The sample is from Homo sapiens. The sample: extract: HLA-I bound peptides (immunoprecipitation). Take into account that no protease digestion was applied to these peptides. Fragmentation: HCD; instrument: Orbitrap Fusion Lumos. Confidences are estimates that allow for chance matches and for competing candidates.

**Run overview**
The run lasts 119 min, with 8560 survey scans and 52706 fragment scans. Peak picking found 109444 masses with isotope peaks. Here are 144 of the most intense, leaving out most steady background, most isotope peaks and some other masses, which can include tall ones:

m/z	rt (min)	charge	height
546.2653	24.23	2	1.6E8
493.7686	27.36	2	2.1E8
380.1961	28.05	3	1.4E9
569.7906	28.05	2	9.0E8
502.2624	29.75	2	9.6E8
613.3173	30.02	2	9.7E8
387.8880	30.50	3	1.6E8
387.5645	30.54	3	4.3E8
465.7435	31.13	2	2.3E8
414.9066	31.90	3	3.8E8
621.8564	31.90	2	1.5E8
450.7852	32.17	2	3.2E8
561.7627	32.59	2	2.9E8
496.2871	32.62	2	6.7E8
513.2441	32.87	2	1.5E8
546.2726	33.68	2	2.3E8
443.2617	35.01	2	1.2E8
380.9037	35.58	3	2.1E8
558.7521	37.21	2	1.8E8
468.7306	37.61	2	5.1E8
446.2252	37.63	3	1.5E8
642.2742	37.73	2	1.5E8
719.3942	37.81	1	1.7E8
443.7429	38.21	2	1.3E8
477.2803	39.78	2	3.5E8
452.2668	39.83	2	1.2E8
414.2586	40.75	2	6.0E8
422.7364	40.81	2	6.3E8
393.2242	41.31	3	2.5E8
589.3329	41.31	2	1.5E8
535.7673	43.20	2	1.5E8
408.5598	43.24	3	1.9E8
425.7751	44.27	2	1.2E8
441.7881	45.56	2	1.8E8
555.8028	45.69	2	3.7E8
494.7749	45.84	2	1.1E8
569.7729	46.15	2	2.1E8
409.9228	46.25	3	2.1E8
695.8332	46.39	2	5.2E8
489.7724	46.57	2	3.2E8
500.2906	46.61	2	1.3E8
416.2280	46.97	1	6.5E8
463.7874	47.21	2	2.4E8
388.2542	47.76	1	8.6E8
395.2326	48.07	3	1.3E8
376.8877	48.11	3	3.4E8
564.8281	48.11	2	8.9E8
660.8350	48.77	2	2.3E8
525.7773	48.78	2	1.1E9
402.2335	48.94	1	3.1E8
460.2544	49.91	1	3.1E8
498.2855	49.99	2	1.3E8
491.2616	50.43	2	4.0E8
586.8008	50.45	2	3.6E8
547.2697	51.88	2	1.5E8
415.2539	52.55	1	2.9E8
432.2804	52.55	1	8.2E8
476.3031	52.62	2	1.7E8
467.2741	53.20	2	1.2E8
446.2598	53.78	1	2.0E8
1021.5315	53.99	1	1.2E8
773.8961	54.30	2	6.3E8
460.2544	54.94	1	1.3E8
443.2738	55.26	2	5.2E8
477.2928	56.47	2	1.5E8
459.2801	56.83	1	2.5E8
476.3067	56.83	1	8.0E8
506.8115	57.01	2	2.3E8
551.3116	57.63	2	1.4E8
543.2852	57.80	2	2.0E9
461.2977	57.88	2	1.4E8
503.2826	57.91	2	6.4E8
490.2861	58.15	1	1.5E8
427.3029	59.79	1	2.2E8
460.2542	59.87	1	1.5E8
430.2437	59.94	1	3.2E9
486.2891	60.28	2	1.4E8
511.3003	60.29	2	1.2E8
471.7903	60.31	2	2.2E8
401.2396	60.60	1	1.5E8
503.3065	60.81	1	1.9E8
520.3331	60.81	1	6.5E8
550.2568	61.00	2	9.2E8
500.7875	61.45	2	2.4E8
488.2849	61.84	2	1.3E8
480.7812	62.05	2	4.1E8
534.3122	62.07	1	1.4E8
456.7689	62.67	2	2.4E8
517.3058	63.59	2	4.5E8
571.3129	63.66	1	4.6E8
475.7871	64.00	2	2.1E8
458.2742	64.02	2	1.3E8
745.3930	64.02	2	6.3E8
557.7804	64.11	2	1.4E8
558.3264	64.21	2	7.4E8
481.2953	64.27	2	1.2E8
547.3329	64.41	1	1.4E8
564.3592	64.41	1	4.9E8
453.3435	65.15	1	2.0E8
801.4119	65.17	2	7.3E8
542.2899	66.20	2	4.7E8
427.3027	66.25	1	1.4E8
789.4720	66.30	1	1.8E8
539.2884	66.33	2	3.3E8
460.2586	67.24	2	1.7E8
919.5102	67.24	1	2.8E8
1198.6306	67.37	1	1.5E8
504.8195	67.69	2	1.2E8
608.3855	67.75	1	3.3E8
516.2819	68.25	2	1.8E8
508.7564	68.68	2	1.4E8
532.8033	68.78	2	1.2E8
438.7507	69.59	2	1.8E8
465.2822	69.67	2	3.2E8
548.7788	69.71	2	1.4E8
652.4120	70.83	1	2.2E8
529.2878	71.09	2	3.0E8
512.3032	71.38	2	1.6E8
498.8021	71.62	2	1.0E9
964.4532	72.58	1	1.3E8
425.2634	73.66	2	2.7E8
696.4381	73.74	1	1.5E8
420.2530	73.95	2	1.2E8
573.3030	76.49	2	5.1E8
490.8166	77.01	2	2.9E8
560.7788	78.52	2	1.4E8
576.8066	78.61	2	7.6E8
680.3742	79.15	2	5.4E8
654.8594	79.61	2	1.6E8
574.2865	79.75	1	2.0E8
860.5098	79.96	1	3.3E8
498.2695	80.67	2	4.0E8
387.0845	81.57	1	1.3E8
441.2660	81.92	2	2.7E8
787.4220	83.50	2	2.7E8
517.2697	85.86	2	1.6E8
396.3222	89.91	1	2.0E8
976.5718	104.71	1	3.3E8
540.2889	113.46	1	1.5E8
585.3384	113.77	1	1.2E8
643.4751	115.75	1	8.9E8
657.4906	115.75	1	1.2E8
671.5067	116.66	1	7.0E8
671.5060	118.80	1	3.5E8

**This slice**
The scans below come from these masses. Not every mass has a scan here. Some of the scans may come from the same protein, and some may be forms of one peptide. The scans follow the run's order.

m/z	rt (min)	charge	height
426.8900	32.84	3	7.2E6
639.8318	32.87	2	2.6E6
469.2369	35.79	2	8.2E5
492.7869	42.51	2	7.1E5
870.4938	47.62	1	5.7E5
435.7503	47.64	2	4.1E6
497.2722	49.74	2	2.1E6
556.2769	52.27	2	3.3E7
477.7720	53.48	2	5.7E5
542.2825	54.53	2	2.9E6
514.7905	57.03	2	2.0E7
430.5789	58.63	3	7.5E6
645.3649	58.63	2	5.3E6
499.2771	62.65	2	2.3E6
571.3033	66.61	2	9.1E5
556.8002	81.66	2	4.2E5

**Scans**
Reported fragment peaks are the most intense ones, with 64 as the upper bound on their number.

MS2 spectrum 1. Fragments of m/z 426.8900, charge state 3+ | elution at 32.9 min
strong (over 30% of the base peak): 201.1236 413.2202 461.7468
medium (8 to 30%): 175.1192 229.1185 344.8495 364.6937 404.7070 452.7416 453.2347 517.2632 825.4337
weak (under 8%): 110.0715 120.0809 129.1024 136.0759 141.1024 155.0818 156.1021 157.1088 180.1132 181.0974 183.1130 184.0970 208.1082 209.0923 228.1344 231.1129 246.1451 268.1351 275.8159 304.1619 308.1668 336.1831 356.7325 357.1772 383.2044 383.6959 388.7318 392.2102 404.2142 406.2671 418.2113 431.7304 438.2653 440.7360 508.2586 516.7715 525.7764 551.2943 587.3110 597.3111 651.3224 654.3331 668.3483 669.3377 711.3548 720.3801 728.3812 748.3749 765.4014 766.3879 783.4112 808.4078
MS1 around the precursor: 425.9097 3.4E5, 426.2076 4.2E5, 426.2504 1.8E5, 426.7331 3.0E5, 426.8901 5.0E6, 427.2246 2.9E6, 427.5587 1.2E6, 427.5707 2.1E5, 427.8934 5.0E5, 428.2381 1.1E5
Fragment assignments: 175.12 (y1) | 304.16 (y2) | 336.18 (y6++) | 728.38 (y7) | 364.69 (y7++) | 825.43 (y8) | 413.22 (y8++) | 461.75 (y9++) | 308.17 (y9+++) | 525.78 (y10++) | 229.12 (b2) | 357.18 (b3) | 157.11 (y1-H2O) | 597.31 (y5-NH3) | 654.33 (y6-NH3) | 711.35 (y7-NH3) | 808.41 (y8-NH3) | 404.21 (y8-H2O++) | 404.71 (y8-NH3++) | 452.74 (y9-H2O++) | 453.23 (y9-NH3++) | 516.77 (y10-H2O++) | 517.26 (y10-NH3++) | 201.12 (a2) | 155.08 (internal PG)
Proposed peptides: {"DLQPPGGPGRER": "near certain"}

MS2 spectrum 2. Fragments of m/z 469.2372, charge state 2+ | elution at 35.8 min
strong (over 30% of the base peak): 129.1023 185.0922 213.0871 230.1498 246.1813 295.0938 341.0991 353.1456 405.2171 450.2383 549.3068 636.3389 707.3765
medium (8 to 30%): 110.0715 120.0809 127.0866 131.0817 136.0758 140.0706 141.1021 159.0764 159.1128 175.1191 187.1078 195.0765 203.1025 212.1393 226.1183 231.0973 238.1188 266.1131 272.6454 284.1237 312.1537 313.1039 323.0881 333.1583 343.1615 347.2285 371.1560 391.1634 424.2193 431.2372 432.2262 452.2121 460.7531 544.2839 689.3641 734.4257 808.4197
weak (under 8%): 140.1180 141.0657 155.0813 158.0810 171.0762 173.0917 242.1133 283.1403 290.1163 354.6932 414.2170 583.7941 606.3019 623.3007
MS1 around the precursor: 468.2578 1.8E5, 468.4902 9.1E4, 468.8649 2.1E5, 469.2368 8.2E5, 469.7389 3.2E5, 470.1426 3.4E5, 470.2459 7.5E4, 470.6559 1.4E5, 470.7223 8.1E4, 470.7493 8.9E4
Fragment assignments: 246.18 (y2) | 347.23 (y3) | 450.24 (y4) | 549.31 (y5) | 636.34 (y6) | 707.38 (y7) | 808.42 (y8) | 231.10 (b2) | 432.23 (y4-H2O) | 689.36 (y7-H2O) | 213.09 (b2-H2O) | 284.12 (b3-H2O) | 371.16 (b4-H2O) | 203.10 (a2) | 290.12 (internal SVC) | 333.16 (internal CTK) | 391.16 (internal SVCT)
Proposed peptides: {"ETASVCTKV": "near certain"}

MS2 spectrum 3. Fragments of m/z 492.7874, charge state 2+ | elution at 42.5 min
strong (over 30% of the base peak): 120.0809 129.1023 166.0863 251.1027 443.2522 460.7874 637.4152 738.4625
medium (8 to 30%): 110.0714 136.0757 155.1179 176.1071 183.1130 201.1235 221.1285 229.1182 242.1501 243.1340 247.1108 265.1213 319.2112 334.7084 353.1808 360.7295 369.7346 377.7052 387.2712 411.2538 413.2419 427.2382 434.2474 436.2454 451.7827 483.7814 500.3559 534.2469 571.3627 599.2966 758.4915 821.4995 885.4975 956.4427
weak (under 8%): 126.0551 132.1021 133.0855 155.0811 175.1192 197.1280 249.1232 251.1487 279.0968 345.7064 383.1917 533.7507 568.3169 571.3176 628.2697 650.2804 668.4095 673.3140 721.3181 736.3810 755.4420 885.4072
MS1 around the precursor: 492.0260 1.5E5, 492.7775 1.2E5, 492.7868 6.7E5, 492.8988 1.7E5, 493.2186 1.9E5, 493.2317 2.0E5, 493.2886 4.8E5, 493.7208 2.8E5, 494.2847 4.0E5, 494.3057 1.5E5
Fragment assignments: 132.10 (y1) | 387.27 (y3) | 500.36 (y4) | 637.42 (y5) | 319.21 (y5++) | 738.46 (y6) | 369.73 (y6++) | 885.50 (y7) | 443.25 (y7++) | 247.11 (b2) | 377.71 (b6++) | 427.24 (b7++) | 360.73 (y6-H2O++) | 821.50 (y7-CH4SO) | 411.25 (y7-CH4SO++) | 434.25 (y7-H2O++) | 183.11 (b2-CH4SO) | 460.79 (parent-CH4SO++) | 483.78 (parent-H2O++) | 110.07 (imm. H)
Proposed peptides: {"VM[Oxidation]THLRVI": "near certain"}

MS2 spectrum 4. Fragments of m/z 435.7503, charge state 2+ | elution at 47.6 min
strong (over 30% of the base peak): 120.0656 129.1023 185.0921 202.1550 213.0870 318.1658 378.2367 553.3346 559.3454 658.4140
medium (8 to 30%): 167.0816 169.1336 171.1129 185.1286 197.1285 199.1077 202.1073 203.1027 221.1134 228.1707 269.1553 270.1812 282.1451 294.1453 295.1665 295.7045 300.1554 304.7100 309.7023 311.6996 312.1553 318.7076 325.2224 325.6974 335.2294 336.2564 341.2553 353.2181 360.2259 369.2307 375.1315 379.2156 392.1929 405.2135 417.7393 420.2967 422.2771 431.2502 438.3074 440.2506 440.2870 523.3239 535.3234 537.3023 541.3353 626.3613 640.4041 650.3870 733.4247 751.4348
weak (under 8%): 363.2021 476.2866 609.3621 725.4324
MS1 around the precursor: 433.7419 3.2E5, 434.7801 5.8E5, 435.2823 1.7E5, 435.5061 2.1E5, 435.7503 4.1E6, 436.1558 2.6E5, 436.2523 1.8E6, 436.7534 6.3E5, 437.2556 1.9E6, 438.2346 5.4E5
Fragment assignments: 120.07 (y1) | 221.11 (y2) | 318.17 (y3) | 431.25 (y4) | 559.35 (y5) | 658.41 (y6) | 378.24 (y7++) | 213.09 (b2) | 312.16 (b3) | 440.25 (b4) | 553.33 (b5) | 650.39 (b6) | 325.70 (b6++) | 751.43 (b7) | 203.10 (y2-H2O) | 300.16 (y3-H2O) | 541.34 (y5-H2O) | 640.40 (y6-H2O) | 369.23 (y7-H2O++) | 294.15 (b3-H2O) | 535.32 (b5-H2O) | 733.42 (b7-H2O) | 185.09 (a2) | 169.13 (internal PV-CO) | 171.11 (internal PT-CO) | 197.13 (internal PV) | 199.11 (internal PT) | 228.17 (internal VK) | 325.22 (internal PVK) | 341.26 (internal VKL) | 438.31 (internal PVKL) | 440.29 (internal KLPT)
Proposed peptides: {"DPVKLPTT": "near certain"}

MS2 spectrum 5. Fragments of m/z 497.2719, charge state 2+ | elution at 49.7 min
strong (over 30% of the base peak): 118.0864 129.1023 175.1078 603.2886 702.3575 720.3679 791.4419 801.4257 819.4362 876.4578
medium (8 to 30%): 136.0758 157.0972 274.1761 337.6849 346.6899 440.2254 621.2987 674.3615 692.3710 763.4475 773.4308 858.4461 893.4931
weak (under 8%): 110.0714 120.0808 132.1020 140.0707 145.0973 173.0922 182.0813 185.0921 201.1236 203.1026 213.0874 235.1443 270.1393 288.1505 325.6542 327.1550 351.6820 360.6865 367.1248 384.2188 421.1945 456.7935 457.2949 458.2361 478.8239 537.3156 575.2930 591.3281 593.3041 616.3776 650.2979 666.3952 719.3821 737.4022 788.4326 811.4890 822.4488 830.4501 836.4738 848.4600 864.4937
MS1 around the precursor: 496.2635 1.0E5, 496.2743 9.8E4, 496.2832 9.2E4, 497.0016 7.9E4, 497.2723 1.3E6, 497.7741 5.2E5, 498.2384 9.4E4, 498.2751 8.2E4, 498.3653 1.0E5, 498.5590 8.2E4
Fragment assignments: 118.09 (y1) | 175.11 (y2) | 274.18 (y3) | 763.45 (y7) | 864.49 (y8) | 458.24 (b4) | 621.30 (b5) | 720.37 (b6) | 360.69 (b6++) | 819.44 (b7) | 876.46 (b8) | 157.10 (y2-H2O) | 213.09 (b2-H2O) | 440.23 (b4-H2O) | 603.29 (b5-H2O) | 702.36 (b6-H2O) | 351.68 (b6-H2O++) | 801.43 (b7-H2O) | 858.45 (b8-H2O) | 203.10 (a2) | 593.30 (a5) | 692.37 (a6) | 791.44 (a7) | 848.46 (a8) | 145.10 (internal TA-CO) | 173.09 (internal TA) | 136.08 (imm. Y)
Proposed peptides: {"ETARYVVGV": "near certain"}

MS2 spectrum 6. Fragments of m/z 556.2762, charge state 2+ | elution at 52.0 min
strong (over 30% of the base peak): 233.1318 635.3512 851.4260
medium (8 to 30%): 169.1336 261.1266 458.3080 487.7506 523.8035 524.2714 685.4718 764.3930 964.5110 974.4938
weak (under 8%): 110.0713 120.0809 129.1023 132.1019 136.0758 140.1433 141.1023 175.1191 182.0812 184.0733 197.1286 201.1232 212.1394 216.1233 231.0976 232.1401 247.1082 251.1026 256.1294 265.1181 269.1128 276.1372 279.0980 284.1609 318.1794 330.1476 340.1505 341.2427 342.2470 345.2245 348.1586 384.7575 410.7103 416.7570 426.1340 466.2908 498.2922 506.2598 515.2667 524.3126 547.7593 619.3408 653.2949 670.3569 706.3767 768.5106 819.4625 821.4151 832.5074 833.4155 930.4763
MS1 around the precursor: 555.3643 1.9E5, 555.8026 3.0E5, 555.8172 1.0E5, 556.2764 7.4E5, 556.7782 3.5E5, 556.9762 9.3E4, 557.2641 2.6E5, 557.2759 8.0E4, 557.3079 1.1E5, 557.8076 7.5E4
Fragment assignments: 182.08 (y1) | 269.11 (y2) | 635.35 (y5) | 318.18 (y5++) | 764.39 (y6) | 851.43 (y7) | 964.51 (y8) | 261.13 (b2) | 348.16 (b3) | 930.48 (b8) | 251.10 (y2-H2O) | 833.42 (y7-H2O) | 197.13 (b2-CH4SO) | 284.16 (b3-CH4SO) | 330.15 (b3-H2O) | 233.13 (a2) | 547.76 (parent-NH3++) | 201.12 (internal IS) | 136.08 (imm. Y)
Proposed peptides: {"M[Oxidation]ISEPRISY": "near certain"}

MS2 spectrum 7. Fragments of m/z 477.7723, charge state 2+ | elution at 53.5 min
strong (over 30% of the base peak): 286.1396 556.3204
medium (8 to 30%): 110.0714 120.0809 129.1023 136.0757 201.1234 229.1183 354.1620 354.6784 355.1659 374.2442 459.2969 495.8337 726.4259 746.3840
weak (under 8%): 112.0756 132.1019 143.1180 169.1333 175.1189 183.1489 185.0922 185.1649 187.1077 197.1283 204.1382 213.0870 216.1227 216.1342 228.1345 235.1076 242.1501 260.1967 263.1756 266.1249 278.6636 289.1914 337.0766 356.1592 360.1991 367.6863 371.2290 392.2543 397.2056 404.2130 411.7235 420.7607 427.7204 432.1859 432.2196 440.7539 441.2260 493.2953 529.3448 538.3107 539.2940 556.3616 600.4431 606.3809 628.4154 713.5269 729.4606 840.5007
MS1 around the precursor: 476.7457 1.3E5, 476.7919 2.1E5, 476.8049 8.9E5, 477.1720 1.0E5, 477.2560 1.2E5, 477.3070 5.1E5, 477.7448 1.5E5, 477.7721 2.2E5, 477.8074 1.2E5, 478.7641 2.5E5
Fragment assignments: 175.12 (y1) | 360.20 (y3) | 556.32 (y5) | 278.66 (y5++) | 726.43 (y7) | 229.12 (b2) | 286.14 (b3) | 539.29 (y5-NH3) | 201.12 (a2)
Proposed peptides: {"DLGIPVGQR": "likely"}

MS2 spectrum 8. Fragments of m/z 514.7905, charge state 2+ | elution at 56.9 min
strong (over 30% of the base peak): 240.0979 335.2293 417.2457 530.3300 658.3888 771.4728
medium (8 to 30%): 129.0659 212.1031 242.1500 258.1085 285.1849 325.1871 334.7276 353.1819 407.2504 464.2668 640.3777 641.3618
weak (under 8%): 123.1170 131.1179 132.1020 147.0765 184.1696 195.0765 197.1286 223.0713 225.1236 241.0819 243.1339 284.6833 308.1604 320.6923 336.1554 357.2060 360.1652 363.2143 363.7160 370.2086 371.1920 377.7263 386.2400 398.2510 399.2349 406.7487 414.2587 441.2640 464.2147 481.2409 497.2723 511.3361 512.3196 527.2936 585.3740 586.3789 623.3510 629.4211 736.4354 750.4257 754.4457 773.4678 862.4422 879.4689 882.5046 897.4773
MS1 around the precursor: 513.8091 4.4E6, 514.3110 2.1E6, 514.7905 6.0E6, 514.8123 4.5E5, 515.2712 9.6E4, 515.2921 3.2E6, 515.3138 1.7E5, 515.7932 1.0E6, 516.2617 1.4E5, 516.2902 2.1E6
Fragment assignments: 132.10 (y1) | 417.25 (y3) | 530.33 (y4) | 658.39 (y5) | 771.47 (y6) | 386.24 (y6++) | 258.11 (b2) | 371.19 (b3) | 897.48 (b7) | 243.13 (y2-H2O) | 399.23 (y3-H2O) | 512.32 (y4-H2O) | 640.38 (y5-H2O) | 641.36 (y5-NH3) | 320.69 (y5-H2O++) | 754.45 (y6-NH3) | 377.73 (y6-NH3++) | 882.50 (y7-NH3) | 441.26 (y7-H2O++) | 240.10 (b2-H2O) | 241.08 (b2-NH3) | 353.18 (b3-H2O) | 481.24 (b4-H2O) | 750.43 (b6-H2O) | 879.47 (b7-H2O) | 242.15 (internal QL) | 370.21 (internal QLQ) | 398.25 (internal QLR) | 511.34 (internal LQLR) | 527.29 (internal QLRE)
Proposed peptides: {"EQLQLREI": "near certain"}

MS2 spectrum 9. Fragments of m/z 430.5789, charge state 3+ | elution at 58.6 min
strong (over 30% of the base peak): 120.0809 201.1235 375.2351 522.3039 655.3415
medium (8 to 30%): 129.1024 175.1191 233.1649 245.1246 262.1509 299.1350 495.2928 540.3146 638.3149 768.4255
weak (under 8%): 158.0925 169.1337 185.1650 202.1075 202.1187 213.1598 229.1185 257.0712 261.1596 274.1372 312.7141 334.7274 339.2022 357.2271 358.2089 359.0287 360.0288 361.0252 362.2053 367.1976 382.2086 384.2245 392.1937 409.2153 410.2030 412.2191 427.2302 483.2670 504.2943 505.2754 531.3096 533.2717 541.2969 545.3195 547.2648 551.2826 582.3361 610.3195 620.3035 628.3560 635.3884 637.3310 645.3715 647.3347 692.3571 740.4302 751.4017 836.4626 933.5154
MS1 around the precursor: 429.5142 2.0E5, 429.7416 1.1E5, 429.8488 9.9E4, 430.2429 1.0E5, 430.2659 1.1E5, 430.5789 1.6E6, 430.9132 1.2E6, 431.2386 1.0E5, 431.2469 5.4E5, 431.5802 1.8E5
Fragment assignments: 175.12 (y1) | 262.15 (y2) | 375.24 (y3) | 522.30 (y4) | 635.39 (y5) | 836.46 (y7) | 933.52 (y8) | 531.31 (y9++) | 229.12 (b2) | 541.30 (b5) | 655.34 (b6) | 768.43 (b7) | 158.09 (y1-NH3) | 245.12 (y2-NH3) | 357.23 (y3-H2O) | 358.21 (y3-NH3) | 504.29 (y4-H2O) | 505.28 (y4-NH3) | 339.20 (b3-H2O) | 637.33 (b6-H2O) | 638.31 (b6-NH3) | 751.40 (b7-NH3) | 201.12 (a2) | 740.43 (a7) | 233.16 (internal IF-CO) | 261.16 (internal IF) | 299.14 (internal PSN) | 412.22 (internal PSNI) | 427.23 (internal KPSN) | 120.08 (imm. F)
Proposed peptides: {"DIKPSNIFISR": "near certain"}

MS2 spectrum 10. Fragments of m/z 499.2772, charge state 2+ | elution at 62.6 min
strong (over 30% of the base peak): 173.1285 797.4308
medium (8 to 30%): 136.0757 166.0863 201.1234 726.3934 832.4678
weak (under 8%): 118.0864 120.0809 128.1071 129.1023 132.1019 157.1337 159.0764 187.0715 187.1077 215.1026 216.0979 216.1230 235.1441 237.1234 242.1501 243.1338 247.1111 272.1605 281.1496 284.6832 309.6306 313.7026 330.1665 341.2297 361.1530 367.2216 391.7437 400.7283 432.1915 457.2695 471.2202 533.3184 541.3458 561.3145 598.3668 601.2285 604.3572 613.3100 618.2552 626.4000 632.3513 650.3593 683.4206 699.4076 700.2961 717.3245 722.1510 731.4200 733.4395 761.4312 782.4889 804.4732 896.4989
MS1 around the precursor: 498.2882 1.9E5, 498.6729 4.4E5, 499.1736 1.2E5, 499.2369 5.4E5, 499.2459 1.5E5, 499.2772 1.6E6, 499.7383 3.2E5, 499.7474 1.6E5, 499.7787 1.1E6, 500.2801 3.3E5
Fragment assignments: 166.09 (y1) | 237.12 (y2) | 613.31 (y5) | 726.39 (y6) | 797.43 (y7) | 896.50 (y8) | 201.12 (b2) | 272.16 (b3) | 541.35 (b5) | 598.37 (b6) | 761.43 (b7) | 832.47 (b8) | 173.13 (a2) | 733.44 (a7) | 804.47 (a8) | 341.23 (internal ALR) | 120.08 (imm. F) | 136.08 (imm. Y)
Proposed peptides: {"TVALRGYAF": "near certain"}

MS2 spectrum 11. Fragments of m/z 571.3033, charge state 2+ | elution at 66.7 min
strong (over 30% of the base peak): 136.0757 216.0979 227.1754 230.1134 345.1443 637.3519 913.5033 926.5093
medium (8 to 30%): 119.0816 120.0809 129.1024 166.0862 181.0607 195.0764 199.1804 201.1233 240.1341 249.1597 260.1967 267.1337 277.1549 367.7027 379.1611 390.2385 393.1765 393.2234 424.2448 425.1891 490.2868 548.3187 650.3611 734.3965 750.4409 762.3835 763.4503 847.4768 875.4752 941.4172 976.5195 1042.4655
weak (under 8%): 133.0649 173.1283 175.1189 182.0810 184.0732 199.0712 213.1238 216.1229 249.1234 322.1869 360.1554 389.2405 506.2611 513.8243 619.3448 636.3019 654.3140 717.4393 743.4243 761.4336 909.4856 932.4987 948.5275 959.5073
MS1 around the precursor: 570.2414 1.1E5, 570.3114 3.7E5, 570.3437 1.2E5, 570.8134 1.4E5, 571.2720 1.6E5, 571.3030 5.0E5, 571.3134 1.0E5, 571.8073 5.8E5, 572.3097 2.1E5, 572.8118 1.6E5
Fragment assignments: 166.09 (y1) | 267.13 (y2) | 650.36 (y5) | 763.45 (y6) | 926.51 (y7) | 216.10 (b2) | 379.16 (b3) | 762.38 (b6) | 875.48 (b7) | 976.52 (b8) | 249.12 (y2-H2O) | 909.49 (y7-NH3) | 199.07 (b2-NH3) | 734.40 (a6) | 847.48 (a7) | 948.53 (a8) | 120.08 (imm. F) | 136.08 (imm. Y)
Proposed peptides: {"SQYLRNLTF": "near certain"}
Likely co-fragmented peptide: TQYIFTEKL, charge 2, m/z 571.81; its peaks: 230.11 (b2) | 260.20 (y2) | 389.24 (y3) | 393.18 (b3) | 490.29 (y4) | 506.26 (b4) | 637.35 (y5) | 750.44 (y6) | 913.50 (y7)

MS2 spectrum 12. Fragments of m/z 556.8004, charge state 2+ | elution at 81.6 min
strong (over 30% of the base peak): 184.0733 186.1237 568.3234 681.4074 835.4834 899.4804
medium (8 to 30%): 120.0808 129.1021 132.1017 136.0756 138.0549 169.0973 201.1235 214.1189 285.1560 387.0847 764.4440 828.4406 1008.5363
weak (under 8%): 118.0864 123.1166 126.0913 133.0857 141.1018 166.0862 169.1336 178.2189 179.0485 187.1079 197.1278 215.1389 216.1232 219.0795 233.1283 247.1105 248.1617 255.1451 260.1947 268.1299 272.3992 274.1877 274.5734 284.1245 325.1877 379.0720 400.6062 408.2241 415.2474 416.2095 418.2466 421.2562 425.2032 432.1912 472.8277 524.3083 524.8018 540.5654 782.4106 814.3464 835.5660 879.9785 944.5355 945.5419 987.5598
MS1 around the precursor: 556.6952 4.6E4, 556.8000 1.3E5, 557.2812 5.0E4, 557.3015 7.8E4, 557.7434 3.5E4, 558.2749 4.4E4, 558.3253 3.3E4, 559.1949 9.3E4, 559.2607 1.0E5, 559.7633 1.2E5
Fragment assignments: 118.09 (y1) | 274.19 (y2) | 421.26 (y3) | 568.32 (y4) | 681.41 (y5) | 828.44 (y6) | 899.48 (y7) | 214.12 (b2) | 285.16 (b3) | 432.19 (b4) | 764.44 (y6-CH4SO) | 835.48 (y7-CH4SO) | 268.13 (b3-NH3) | 186.12 (a2) | 524.80 (parent-CH4SO++) | 219.08 (internal AM[Oxidation]) | 120.08 (imm. F)
Proposed peptides: {"NVAM[Oxidation]IFFRV": "near certain"}

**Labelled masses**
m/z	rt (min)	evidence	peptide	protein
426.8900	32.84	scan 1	DLQPPGGPGRER	MAP3K11
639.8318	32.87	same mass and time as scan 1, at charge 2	DLQPPGGPGRER	MAP3K11
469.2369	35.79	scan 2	ETASVCTKV	SLC23A1
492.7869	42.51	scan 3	VM[Oxidation]THLRVI	APP
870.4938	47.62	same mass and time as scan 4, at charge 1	DPVKLPTT	APP
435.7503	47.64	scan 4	DPVKLPTT	APP
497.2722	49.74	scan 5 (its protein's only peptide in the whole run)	ETARYVVGV	FKRP (rests on one peptide)
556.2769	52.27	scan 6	M[Oxidation]ISEPRISY	APP
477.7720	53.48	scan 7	DLGIPVGQR (uncertain)	MAP3K11, if the peptide is right
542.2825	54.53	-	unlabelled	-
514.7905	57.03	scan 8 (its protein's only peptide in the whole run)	EQLQLREI	PIK3CD (rests on one peptide)
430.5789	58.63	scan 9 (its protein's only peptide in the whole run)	DIKPSNIFISR	WEE1 (rests on one peptide)
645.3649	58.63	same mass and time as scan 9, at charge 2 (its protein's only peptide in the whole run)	DIKPSNIFISR	WEE1 (rests on one peptide)
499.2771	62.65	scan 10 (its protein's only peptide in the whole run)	TVALRGYAF	PREP (rests on one peptide)
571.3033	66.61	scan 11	SQYLRNLTF	SLC23A1
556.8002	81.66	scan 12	NVAM[Oxidation]IFFRV	CRHBP

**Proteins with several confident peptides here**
- Scans 2 and 11: 2 peptides of Solute carrier family 23 member 1 (SLC23A1, Q9UHI7). These scans cover residues 225-233 and 590-598 of its 598 residues.
- Scans 3, 4 and 6: 3 peptides of Amyloid-beta precursor protein (APP, P05067). These scans cover residues 360-367, 530-537 and 580-588 of its 770 residues.